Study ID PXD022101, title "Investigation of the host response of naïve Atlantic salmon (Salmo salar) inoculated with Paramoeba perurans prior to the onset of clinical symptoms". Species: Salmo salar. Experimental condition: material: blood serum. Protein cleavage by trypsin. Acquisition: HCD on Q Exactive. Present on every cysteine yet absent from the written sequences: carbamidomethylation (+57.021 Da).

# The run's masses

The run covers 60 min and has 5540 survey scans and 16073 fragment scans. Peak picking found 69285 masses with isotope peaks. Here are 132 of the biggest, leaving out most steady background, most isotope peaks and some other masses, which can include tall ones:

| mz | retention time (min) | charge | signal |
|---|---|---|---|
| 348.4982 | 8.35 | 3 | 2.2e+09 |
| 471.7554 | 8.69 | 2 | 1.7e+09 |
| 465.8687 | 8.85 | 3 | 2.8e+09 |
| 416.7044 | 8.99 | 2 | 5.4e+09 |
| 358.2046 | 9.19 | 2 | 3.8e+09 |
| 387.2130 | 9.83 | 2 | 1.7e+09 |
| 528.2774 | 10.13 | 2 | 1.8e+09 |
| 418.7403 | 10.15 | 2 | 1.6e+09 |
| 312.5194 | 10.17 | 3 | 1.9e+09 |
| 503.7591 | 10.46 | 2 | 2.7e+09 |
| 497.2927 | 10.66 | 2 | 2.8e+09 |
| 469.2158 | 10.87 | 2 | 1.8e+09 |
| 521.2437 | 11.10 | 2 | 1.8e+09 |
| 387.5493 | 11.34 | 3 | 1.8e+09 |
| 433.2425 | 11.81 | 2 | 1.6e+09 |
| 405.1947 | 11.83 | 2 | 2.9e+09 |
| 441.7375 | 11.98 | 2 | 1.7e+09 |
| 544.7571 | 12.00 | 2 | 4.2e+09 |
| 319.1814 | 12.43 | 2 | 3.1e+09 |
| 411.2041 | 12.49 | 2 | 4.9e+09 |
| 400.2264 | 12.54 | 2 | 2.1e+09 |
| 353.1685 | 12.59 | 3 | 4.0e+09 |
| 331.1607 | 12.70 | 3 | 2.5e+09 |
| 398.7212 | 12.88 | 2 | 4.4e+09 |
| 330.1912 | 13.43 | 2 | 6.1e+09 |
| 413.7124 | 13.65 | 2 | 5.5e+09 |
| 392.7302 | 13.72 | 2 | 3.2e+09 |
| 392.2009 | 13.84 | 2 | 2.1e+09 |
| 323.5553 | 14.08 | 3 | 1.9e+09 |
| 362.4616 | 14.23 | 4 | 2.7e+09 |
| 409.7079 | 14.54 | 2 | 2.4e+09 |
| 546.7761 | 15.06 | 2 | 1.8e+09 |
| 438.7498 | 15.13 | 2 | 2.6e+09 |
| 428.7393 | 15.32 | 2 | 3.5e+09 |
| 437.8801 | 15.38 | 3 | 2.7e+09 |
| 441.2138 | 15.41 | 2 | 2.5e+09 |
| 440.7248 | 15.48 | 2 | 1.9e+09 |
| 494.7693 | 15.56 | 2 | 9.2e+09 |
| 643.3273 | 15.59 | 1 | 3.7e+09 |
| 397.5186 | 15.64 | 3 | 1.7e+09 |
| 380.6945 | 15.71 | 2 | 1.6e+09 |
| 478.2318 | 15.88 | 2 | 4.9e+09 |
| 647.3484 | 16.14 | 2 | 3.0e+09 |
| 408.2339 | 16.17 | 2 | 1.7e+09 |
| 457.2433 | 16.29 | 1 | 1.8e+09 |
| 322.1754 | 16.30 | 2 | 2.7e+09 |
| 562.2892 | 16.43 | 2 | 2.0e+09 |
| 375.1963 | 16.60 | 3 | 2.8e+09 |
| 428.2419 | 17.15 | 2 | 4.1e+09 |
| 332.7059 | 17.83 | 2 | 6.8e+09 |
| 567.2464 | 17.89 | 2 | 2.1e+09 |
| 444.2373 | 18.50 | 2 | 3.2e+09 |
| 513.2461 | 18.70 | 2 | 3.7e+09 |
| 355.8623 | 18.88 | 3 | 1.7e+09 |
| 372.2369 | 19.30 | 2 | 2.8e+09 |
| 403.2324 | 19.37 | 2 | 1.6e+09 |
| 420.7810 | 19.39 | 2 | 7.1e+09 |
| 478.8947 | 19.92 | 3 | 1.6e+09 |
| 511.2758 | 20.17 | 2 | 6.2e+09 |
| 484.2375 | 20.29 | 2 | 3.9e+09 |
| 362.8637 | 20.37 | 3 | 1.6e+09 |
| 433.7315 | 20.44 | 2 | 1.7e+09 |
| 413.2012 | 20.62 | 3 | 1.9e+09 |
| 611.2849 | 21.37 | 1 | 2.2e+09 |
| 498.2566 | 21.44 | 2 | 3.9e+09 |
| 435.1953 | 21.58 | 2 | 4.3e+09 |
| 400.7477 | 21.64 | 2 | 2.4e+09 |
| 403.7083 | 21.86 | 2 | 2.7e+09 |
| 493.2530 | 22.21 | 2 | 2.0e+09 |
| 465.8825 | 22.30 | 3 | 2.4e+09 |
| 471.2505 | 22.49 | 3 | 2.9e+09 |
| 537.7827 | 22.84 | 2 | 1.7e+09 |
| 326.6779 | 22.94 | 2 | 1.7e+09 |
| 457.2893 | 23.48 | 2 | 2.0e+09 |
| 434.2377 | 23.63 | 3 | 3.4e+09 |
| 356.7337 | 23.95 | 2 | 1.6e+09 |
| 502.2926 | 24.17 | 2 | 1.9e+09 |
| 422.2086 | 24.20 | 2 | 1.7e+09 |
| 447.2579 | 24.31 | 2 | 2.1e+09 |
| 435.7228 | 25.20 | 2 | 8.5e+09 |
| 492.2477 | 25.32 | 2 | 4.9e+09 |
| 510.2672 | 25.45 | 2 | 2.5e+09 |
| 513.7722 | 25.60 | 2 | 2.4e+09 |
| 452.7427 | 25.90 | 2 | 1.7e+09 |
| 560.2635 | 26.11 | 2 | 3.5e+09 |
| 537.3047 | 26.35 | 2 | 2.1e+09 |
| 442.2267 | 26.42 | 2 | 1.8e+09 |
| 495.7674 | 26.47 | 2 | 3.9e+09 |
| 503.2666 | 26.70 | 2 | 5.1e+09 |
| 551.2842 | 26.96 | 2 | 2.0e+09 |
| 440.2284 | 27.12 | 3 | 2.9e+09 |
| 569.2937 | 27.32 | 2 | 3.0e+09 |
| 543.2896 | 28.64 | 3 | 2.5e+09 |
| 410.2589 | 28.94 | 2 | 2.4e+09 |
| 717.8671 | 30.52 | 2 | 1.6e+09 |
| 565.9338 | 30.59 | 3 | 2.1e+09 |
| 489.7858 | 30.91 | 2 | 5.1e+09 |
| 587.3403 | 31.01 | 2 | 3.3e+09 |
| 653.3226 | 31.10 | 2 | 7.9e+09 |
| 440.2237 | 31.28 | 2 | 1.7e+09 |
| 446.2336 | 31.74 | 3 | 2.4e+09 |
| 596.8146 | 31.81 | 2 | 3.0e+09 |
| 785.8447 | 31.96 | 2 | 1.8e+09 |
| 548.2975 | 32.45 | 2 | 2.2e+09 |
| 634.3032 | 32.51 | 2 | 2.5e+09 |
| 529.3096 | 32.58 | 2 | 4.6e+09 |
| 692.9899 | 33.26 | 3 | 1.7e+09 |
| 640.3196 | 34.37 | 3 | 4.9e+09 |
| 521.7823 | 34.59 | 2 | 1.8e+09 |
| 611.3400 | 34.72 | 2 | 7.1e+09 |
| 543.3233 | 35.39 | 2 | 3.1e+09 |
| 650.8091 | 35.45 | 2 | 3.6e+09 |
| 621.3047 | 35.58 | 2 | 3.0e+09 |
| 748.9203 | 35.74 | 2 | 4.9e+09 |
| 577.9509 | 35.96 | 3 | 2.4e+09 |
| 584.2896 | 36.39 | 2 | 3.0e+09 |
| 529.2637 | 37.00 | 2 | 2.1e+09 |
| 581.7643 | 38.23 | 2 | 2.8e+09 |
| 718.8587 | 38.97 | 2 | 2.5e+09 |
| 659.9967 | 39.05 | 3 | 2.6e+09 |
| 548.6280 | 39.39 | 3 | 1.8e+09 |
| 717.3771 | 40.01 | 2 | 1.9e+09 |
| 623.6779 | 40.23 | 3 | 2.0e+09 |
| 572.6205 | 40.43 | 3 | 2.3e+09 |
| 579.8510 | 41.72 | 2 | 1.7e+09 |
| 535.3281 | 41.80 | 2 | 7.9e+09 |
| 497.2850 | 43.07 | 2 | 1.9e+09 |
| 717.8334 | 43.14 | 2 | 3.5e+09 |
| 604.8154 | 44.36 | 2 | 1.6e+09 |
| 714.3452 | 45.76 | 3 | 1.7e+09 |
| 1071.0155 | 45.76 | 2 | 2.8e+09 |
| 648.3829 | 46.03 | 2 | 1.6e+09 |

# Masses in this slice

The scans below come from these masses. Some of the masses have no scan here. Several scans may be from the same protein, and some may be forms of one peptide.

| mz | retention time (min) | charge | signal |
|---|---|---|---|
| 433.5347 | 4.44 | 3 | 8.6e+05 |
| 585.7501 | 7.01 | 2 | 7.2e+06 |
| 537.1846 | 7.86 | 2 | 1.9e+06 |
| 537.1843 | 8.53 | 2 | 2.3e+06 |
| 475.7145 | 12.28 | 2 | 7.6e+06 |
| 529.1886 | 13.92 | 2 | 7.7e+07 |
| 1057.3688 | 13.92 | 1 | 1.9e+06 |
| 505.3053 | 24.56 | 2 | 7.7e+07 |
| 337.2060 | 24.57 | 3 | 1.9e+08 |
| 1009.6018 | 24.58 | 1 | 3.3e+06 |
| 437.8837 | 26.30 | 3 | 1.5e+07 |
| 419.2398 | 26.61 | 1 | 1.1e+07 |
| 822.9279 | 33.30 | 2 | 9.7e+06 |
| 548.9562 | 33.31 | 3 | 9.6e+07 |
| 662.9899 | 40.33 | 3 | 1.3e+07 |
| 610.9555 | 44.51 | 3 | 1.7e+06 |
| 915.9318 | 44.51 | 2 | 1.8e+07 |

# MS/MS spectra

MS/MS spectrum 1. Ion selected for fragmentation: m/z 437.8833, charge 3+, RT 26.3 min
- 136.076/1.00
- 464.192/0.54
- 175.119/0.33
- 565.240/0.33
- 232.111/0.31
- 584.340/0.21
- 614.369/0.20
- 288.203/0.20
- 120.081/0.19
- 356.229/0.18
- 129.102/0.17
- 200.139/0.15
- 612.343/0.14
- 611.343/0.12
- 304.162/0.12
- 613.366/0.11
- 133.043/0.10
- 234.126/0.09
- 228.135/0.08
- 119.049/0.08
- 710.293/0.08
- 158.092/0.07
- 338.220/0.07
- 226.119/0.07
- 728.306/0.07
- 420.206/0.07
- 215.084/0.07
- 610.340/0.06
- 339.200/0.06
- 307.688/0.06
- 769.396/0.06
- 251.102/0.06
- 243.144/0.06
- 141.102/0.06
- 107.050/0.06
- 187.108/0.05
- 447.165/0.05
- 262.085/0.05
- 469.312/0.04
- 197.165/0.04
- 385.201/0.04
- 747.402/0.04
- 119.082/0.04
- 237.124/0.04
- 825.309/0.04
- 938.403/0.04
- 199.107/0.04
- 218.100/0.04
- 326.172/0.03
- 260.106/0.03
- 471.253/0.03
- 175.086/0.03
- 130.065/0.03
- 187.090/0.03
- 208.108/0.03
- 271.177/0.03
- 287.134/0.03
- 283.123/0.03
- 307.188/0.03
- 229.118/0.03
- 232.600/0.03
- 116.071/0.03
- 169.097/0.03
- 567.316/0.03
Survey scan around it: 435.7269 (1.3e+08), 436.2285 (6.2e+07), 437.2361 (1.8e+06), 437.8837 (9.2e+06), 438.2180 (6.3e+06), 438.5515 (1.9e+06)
Ion assignments:
136.076: imm. Y
464.192: y3
175.119: y1
565.240: y4
584.340: b5
356.229: b3
200.139: internal NI-CO
304.162: y2
133.043: imm. C(cam)
228.135: internal NI
710.293: y5-H2O
158.092: y1-NH3
338.220: b3-H2O
226.119: b2-NH3
728.306: y5
339.200: b3-NH3
243.144: b2
447.165: y3-NH3
262.085: internal TC
469.312: b4
747.402: b6
938.403: y7-H2O
287.134: y2-NH3
283.123: y4^2+
229.118: internal LD
232.600: y3^2+
567.316: b5-NH3
Best match: KNILDYTCER - confident
Protein: Complement C3 isoform X1 (LOC106564830, A0A1S3L7F1)

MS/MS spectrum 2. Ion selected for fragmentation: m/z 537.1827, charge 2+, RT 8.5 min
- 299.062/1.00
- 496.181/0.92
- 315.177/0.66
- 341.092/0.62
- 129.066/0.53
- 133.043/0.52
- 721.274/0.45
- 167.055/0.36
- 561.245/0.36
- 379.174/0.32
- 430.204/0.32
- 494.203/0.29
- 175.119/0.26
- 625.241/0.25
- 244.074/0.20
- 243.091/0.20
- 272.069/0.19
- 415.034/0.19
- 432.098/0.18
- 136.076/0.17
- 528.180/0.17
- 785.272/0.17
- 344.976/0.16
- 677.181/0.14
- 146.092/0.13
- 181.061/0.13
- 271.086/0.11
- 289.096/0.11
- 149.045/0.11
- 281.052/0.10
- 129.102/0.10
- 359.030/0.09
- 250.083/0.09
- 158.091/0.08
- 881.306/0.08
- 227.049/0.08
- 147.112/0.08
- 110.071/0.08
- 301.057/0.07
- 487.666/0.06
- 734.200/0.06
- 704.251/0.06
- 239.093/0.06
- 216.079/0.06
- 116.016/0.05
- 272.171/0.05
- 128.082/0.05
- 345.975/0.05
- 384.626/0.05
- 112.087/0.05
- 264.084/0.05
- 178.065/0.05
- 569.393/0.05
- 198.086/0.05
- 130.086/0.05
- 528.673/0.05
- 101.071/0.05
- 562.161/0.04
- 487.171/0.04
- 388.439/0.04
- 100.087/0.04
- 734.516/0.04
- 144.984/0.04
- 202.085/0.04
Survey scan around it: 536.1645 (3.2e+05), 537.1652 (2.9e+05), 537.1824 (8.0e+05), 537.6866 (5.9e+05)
Ion assignments:
315.177: y3-CH4SO
133.043: imm. C(cam)
721.274: y6-CH4SO
561.245: y5-CH4SO
379.174: y3
430.204: y4-CH4SO
494.203: y4
175.119: y1
625.241: y5
272.069: b2-NH3
432.098: b3-NH3
528.180: precursor-H2O^2+
785.272: y6
677.181: b5-H2O
271.086: b2-H2O
289.096: b2
158.091: y1-NH3
881.306: y7-CH4SO
734.200: b6-H2O
239.093: y4-NH3^2+
384.626: y6-NH3^2+
112.087: imm. R-NH3
528.673: precursor-NH3^2+
101.071: a1
562.161: b4-H2O
Best match: QCCMDGM(+15.99)R - confident
Protein: Complement C3 isoform X1 (LOC106564830, A0A1S3L7F1)

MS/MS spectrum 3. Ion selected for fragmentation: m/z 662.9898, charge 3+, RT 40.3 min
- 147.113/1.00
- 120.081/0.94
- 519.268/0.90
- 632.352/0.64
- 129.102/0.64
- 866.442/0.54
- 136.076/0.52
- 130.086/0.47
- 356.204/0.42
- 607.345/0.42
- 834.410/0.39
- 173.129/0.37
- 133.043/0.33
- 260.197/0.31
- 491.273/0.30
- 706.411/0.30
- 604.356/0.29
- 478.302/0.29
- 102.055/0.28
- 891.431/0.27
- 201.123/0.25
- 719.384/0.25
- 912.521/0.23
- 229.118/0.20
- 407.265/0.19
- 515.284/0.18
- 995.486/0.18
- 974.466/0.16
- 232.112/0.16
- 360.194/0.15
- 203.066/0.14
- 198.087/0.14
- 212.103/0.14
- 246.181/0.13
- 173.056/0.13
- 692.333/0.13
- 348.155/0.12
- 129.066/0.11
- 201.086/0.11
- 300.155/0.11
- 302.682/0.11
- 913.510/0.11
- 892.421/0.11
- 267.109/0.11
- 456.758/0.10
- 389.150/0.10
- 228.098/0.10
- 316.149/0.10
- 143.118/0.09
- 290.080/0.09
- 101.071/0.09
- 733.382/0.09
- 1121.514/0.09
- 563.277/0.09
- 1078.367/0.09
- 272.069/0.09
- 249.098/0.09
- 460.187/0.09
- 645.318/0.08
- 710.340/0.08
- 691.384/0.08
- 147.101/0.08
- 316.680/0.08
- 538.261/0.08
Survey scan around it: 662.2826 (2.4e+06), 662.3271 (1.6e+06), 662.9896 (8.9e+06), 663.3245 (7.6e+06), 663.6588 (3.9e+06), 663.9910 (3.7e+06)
Ion assignments:
147.113: y1
120.081: imm. F
519.268: b4
632.352: b5
129.102: y1-H2O
866.442: y7
136.076: imm. Y
130.086: y1-NH3
356.204: b3
607.345: y5
834.410: b7
173.129: internal IS-CO
133.043: imm. C(cam)
260.197: y2
491.273: a4
706.411: y6
604.356: a5
478.302: y4
102.055: imm. E
891.431: b8
201.123: internal IS
719.384: b6
229.118: internal VE
407.265: y3
995.486: y8
974.466: b9-H2O
360.194: b6^2+
203.066: internal SD
173.056: internal DG
348.155: internal EAF
201.086: internal EA
300.155: internal VEA
389.150: internal ECV
316.149: internal ISD
290.080: internal EC
101.071: imm. Q
1121.514: b10
272.069: internal EC-H2O
460.187: internal CVEA
691.384: a6
316.680: b5^2+
Best match: RAQYISDGTECVEAFLK - confident
Protein: Complement C3 isoform X1 (LOC106564830, A0A1S3L7F1)

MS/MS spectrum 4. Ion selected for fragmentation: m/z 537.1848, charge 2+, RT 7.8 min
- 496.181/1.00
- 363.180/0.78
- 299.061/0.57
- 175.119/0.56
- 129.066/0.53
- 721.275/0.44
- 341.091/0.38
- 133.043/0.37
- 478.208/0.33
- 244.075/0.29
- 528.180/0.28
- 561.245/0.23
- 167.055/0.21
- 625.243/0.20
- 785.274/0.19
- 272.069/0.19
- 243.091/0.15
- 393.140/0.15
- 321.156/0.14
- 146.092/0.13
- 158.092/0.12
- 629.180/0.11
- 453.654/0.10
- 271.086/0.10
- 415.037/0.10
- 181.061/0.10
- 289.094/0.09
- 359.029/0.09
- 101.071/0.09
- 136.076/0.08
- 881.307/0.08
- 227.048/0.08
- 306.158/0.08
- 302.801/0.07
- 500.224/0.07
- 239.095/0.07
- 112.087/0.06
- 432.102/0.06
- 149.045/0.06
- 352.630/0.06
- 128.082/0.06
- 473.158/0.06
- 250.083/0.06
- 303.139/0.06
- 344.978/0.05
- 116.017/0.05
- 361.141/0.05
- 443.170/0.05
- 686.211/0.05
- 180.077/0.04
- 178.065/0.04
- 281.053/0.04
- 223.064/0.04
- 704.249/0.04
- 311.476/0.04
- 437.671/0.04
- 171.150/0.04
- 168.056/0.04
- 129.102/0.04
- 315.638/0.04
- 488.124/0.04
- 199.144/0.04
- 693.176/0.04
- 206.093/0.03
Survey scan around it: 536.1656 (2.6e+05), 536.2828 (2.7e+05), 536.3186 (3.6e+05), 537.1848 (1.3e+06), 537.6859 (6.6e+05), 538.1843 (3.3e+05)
Same precursor as scan 2. A modification may sit on another residue here, which would move the fragments between the two sites. Shared peaks include that scan's b2, y1, y5 and y6.
Ion assignments:
363.180: y3
175.119: y1
721.275: y6-CH4SO
133.043: imm. C(cam)
478.208: y4
528.180: precursor-H2O^2+
561.245: y5-CH4SO
625.243: y5
785.274: y6
272.069: b2-NH3
393.140: y6^2+
158.092: y1-NH3
271.086: b2-H2O
289.094: b2
101.071: a1
881.307: y7-CH4SO
306.158: y2
112.087: imm. R-NH3
432.102: b3-NH3
473.158: y7^2+
361.141: y6-CH4SO^2+
693.176: b5-H2O
Best match: QCCM(+15.99)DGMR - confident
Protein: Complement C3 isoform X1 (LOC106564830, A0A1S3L7F1)

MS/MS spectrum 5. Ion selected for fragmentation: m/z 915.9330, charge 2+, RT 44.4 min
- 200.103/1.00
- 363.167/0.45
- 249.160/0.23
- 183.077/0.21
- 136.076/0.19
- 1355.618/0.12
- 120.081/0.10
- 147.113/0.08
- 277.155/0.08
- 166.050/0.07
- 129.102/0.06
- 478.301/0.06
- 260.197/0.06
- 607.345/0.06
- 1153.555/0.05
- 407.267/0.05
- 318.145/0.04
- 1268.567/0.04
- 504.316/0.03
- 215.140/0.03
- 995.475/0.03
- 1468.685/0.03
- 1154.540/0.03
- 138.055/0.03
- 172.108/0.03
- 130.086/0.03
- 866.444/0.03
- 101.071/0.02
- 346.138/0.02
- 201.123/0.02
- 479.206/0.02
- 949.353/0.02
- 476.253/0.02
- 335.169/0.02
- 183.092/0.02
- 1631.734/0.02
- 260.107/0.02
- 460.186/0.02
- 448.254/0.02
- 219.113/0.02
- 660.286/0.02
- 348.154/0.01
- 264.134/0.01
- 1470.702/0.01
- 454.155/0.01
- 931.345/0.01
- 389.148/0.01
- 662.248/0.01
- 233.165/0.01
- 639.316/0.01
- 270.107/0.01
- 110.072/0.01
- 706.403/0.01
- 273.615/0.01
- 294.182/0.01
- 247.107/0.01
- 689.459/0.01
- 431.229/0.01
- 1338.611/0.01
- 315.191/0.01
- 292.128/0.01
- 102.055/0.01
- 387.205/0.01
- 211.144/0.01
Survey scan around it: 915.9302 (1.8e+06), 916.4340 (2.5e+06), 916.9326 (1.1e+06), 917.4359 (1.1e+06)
Relative to scan 3, the neutral mass is about 156.10 Da lighter. The peaks in common include that scan's y1, y2, y3, y4, y5, y6, y7 and y8. Shifted by that mass: scan 3's b3 to 200.103 (b2 here), b4 to 363.167 (b3 here), b5 to 476.253 (b4 here).
Ion assignments:
200.103: b2
363.167: b3
249.160: internal YI-CO
183.077: b2-NH3
136.076: imm. Y
1355.618: y12
120.081: imm. F
147.113: y1
277.155: internal YI
129.102: y1-H2O
478.301: y4
260.197: y2
607.345: y5
1153.555: y10
407.267: y3
1268.567: y11
995.475: y8
1468.685: y13
172.108: a2
130.086: y1-NH3
866.444: y7
101.071: imm. Q
346.138: b3-NH3
201.123: internal IS
476.253: b4
335.169: a3
260.107: internal CV
460.186: internal CVEA
448.254: a4
219.113: internal AF
348.154: internal EAF
264.134: internal QY-CO
389.148: internal ECV
706.403: y6
292.128: internal QY
102.055: imm. E
Best match: AQYISDGTECVEAFLK - confident
Protein: Complement C3 isoform X1 (LOC106564830, A0A1S3L7F1)

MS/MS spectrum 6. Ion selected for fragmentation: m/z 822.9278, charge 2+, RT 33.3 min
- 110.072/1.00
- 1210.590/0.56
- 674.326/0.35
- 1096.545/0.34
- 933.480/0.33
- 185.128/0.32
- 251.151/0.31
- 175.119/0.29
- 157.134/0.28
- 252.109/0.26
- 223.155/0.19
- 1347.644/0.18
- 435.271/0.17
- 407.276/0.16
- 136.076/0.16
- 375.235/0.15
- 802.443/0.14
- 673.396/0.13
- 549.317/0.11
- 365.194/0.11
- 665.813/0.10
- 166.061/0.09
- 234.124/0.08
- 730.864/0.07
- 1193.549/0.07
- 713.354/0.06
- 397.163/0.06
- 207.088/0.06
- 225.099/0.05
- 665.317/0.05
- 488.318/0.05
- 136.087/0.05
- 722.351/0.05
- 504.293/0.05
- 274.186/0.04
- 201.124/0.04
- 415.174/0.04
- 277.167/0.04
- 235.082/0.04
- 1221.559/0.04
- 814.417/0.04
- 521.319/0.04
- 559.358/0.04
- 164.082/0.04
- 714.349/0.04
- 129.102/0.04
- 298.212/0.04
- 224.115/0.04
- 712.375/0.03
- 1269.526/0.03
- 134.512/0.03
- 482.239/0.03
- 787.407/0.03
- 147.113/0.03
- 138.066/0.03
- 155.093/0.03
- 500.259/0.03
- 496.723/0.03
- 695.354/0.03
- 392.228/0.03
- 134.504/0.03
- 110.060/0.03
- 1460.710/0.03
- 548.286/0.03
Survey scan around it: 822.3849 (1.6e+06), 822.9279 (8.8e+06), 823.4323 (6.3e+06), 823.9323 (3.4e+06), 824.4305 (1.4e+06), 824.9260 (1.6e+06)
Ion assignments:
110.072: imm. H
1210.590: y10
674.326: y11^2+
1096.545: y9
933.480: y8
185.128: b2
251.151: internal LH
175.119: y1
157.134: a2
252.109: internal HN
223.155: internal LH-CO
1347.644: y11
435.271: b4
407.276: a4
136.076: imm. Y
375.235: y3
802.443: y7
673.396: y6
549.317: b5
365.194: internal LHN
665.813: y11-NH3^2+
730.864: y12^2+
1193.549: y10-NH3
665.317: y11-H2O^2+
488.318: y4
722.351: y12-NH3^2+
274.186: y2
201.124: internal TV
415.174: internal HNY
814.417: precursor-NH3^2+
521.319: a5
559.358: y5
298.212: b3
224.115: internal HN-CO
712.375: b6
787.407: y13^2+
695.354: b6-NH3
1460.710: y12
Best match: AILHNYMENAITVR - confident
Protein: Complement C3 isoform X1 (LOC106564830, A0A1S3L7F1)

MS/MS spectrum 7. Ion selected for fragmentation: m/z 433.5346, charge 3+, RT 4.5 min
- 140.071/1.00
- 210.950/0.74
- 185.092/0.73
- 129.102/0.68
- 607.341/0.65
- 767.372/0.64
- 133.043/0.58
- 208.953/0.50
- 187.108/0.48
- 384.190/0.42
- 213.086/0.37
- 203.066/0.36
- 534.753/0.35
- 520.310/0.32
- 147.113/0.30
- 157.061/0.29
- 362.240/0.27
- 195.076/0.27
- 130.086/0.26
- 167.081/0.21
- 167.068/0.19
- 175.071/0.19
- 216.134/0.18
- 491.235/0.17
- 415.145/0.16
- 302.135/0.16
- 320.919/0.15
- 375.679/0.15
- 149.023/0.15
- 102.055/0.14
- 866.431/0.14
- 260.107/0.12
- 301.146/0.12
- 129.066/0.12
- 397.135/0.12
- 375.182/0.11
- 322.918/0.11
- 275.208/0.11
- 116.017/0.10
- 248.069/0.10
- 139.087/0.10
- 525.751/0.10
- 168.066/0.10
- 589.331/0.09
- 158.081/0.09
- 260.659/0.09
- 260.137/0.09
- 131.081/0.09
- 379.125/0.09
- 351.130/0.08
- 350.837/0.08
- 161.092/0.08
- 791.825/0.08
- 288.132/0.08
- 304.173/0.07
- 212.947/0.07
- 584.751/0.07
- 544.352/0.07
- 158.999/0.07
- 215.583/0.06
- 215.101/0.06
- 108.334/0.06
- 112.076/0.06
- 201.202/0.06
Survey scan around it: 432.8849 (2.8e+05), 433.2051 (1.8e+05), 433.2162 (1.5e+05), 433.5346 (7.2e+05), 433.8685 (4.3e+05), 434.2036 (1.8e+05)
Ion assignments:
129.102: y1-H2O
607.341: y6
767.372: y7
133.043: imm. C(cam)
384.190: y7^2+
213.086: b2-H2O
534.753: y10^2+
520.310: y5
147.113: y1
362.240: y3
130.086: y1-NH3
491.235: y9^2+
415.145: b4-H2O
302.135: internal SDV
375.679: y7-NH3^2+
102.055: a1
866.431: y8
375.182: y7-H2O^2+
275.208: y2
525.751: y10-H2O^2+
589.331: y6-H2O
260.659: y5^2+
304.173: y6^2+
Best match: ETSDVCSSASKK - confident
Protein: Complement C3 isoform X1 (LOC106564830, A0A1S3L7F1)

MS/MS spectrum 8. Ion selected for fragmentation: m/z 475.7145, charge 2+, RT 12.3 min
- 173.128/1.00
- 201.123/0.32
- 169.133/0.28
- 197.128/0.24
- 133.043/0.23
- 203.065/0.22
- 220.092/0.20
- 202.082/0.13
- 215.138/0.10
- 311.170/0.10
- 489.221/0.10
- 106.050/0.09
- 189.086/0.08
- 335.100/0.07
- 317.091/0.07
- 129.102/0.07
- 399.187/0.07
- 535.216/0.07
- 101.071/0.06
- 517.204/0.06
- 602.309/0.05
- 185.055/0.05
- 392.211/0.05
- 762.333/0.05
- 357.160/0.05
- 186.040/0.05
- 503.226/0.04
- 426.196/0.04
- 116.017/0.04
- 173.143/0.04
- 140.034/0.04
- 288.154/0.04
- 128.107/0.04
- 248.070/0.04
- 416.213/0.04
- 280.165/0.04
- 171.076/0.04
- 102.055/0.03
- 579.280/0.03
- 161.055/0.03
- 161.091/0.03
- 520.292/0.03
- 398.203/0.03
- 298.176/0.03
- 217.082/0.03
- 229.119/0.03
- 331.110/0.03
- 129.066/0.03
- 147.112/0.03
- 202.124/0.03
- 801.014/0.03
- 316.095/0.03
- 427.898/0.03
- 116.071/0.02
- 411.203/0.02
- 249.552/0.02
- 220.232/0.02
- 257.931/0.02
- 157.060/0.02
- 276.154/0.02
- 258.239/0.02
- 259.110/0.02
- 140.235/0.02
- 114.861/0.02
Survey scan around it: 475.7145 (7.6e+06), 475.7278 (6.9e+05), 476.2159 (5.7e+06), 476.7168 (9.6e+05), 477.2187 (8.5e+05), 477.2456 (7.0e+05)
Ion assignments:
173.128: a2
201.123: b2
169.133: internal PV-CO
197.128: internal PV
133.043: imm. C(cam)
203.065: y2-NH3
220.092: y2
202.082: y2-H2O
311.170: internal PVN
106.050: y1
335.100: internal SSC
317.091: internal SSC-H2O
399.187: y4-NH3
535.216: b5
517.204: b5-H2O
357.160: internal CPV
288.154: b3
248.070: internal SC
416.213: y4
398.203: y4-H2O
202.124: b2 isotope
Best match: TVSSCPVNS - confident
Protein: Complement C3 isoform X1 (LOC106564830, A0A1S3L7F1)

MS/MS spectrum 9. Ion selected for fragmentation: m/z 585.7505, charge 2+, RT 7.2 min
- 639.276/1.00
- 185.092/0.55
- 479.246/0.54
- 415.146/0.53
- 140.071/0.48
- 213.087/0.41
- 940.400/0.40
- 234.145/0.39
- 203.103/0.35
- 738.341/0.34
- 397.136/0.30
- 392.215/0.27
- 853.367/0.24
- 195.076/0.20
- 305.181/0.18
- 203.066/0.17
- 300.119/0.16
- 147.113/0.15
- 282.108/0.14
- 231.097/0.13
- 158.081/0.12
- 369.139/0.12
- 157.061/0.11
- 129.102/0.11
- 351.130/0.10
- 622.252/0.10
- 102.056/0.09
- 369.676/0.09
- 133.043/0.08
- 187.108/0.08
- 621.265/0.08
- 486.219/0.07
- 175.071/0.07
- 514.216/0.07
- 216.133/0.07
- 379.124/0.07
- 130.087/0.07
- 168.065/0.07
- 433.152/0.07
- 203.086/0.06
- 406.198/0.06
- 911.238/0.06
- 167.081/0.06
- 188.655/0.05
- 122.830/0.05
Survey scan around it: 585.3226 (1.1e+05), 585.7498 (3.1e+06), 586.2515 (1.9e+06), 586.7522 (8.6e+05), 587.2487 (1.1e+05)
Relative to scan 7, this peptide measures about 128.10 Da lighter. The peaks in common include scan 7's y1. Moved by the same mass: scan 7's y3 to 234.145 (y2 here), y5 to 392.215 (y4 here), y6 to 479.246 (y5 here), y7 to 639.276 (y6 here), y8 to 738.341 (y7 here).
Ion assignments:
639.276: y6
479.246: y5
415.146: b4-H2O
213.087: b2-H2O
940.400: y9
234.145: y2
203.103: a2
738.341: y7
392.215: y4
853.367: y8
305.181: y3
203.066: internal SD
300.119: b3-H2O
147.113: y1
231.097: b2
157.061: internal SS-H2O
129.102: y1-H2O
622.252: y6-NH3
102.056: a1
369.676: y7^2+
133.043: imm. C(cam)
621.265: y6-H2O
175.071: internal SS
514.216: b5-H2O
216.133: y2-H2O
130.087: y1-NH3
433.152: b4
Best match: ETSDVCSSASK - confident
Protein: Complement C3 isoform X1 (LOC106564830, A0A1S3L7F1)

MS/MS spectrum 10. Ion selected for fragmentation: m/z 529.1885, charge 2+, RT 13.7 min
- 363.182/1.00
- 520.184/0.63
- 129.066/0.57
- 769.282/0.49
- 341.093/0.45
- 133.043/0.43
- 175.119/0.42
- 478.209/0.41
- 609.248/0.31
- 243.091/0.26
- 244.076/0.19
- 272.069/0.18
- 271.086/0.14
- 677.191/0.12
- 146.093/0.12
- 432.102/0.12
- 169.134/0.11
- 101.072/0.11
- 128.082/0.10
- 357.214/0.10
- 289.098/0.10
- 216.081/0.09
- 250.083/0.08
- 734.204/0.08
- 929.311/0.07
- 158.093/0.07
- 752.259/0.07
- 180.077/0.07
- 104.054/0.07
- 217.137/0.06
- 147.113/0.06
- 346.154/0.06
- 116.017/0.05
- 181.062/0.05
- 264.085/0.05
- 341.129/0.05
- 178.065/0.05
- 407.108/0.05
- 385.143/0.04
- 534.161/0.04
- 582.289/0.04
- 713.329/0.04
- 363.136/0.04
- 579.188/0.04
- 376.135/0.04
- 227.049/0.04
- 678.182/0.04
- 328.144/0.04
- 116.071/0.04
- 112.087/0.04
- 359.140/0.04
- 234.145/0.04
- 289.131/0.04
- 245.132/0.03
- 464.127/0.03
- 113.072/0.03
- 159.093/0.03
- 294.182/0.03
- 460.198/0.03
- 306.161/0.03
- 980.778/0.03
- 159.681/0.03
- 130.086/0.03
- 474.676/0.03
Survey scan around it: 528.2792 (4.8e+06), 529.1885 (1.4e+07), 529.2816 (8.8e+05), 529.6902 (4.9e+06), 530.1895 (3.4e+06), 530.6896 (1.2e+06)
Against scan 2, the neutral mass is about 15.99 Da lighter. Recurring here: that scan's b2 and y1. Moved by the same mass: that scan's y3 to 363.182, y4 to 478.209, y5 to 609.248, y6 to 769.282.
Ion assignments:
363.182: y3
520.184: precursor-H2O^2+
769.282: y6
133.043: imm. C(cam)
175.119: y1
478.209: y4
609.248: y5
272.069: b2-NH3
271.086: b2-H2O
677.191: b5-H2O
432.102: b3-NH3
101.072: a1
289.098: b2
734.204: b6-H2O
929.311: y7
158.093: y1-NH3
752.259: y6-NH3
104.054: imm. M
346.154: y3-NH3
407.108: internal CMD
385.143: y6^2+
376.135: y6-H2O^2+
112.087: imm. R-NH3
289.131: y2-NH3
464.127: internal CMDG
460.198: y4-H2O
306.161: y2
Best match: QCCMDGMR - confident
Protein: Complement C3 isoform X1 (LOC106564830, A0A1S3L7F1)

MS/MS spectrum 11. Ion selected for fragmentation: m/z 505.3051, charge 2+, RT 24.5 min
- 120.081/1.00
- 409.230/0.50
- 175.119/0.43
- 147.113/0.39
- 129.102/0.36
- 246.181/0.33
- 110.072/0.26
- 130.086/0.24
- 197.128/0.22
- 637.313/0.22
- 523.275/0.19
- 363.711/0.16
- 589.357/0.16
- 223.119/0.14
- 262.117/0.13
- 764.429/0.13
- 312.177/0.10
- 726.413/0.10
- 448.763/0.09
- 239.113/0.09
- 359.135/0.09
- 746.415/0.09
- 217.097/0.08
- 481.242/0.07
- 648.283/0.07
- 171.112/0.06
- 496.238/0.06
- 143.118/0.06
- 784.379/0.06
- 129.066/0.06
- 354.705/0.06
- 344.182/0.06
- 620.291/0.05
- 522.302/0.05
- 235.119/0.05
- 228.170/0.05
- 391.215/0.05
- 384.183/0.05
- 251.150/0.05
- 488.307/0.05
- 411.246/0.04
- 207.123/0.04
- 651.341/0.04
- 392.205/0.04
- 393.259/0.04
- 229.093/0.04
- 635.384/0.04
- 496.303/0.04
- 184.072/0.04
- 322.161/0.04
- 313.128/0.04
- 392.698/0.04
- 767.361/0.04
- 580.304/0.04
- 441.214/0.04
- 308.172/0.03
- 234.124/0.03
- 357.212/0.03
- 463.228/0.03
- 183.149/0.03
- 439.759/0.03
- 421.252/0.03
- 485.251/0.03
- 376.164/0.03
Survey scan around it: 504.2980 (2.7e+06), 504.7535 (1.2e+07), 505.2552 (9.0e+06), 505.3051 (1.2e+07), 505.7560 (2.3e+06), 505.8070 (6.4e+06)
Ion assignments:
147.113: y1
129.102: y1-H2O
246.181: y2
110.072: imm. H
130.086: y1-NH3
363.711: y6^2+
589.357: y5
764.429: b7
726.413: y6
448.763: y8^2+
746.415: b7-H2O
481.242: internal HTIE
171.112: b2
143.118: a2
354.705: y6-H2O^2+
344.182: internal TIE
522.302: b5
228.170: y2-H2O
488.307: y4
411.246: y7-H2O^2+
393.259: a4
635.384: b6
496.303: precursor-H2O^2+
308.172: internal GLH
357.212: y3-H2O
439.759: y8-H2O^2+
421.252: b4
Best match: LGLHTIEVK - confident
Protein: Complement C3 isoform X1 (LOC106564830, A0A1S3L7F1)

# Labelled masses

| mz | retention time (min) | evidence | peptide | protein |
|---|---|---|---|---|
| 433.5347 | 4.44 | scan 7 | ETSDVCSSASKK | Complement C3 isoform X1 (A0A1S3L7F1) |
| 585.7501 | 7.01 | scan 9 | ETSDVCSSASK | Complement C3 isoform X1 (A0A1S3L7F1) |
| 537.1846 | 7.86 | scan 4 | QCCM(+15.99)DGMR | Complement C3 isoform X1 (A0A1S3L7F1) |
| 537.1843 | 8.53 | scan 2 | QCCMDGM(+15.99)R | Complement C3 isoform X1 (A0A1S3L7F1) |
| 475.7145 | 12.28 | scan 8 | TVSSCPVNS | Complement C3 isoform X1 (A0A1S3L7F1) |
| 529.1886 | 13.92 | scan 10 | QCCMDGMR | Complement C3 isoform X1 (A0A1S3L7F1) |
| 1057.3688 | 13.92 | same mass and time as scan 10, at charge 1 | QCCMDGMR | Complement C3 isoform X1 (A0A1S3L7F1) |
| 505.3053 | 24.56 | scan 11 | LGLHTIEVK | Complement C3 isoform X1 (A0A1S3L7F1) |
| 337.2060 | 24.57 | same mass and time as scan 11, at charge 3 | LGLHTIEVK | Complement C3 isoform X1 (A0A1S3L7F1) |
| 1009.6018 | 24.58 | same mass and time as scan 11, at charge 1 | LGLHTIEVK | Complement C3 isoform X1 (A0A1S3L7F1) |
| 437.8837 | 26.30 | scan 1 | KNILDYTCER | Complement C3 isoform X1 (A0A1S3L7F1) |
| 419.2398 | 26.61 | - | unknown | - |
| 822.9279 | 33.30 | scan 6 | AILHNYMENAITVR | Complement C3 isoform X1 (A0A1S3L7F1) |
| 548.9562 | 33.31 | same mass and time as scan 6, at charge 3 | AILHNYMENAITVR | Complement C3 isoform X1 (A0A1S3L7F1) |
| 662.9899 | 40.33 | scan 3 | RAQYISDGTECVEAFLK | Complement C3 isoform X1 (A0A1S3L7F1) |
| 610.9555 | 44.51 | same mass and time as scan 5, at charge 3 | AQYISDGTECVEAFLK | Complement C3 isoform X1 (A0A1S3L7F1) |
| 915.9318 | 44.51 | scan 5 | AQYISDGTECVEAFLK | Complement C3 isoform X1 (A0A1S3L7F1) |

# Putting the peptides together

- Scans 1, 2, 3, 4, 5, 6, 7, 8, 9, 10 and 11: 9 peptides of Complement C3 isoform X1 (LOC106564830, A0A1S3L7F1). These scans cover residues 651-659, 684-718, 842-855, 860-871 and 897-905 of its 1652 residues.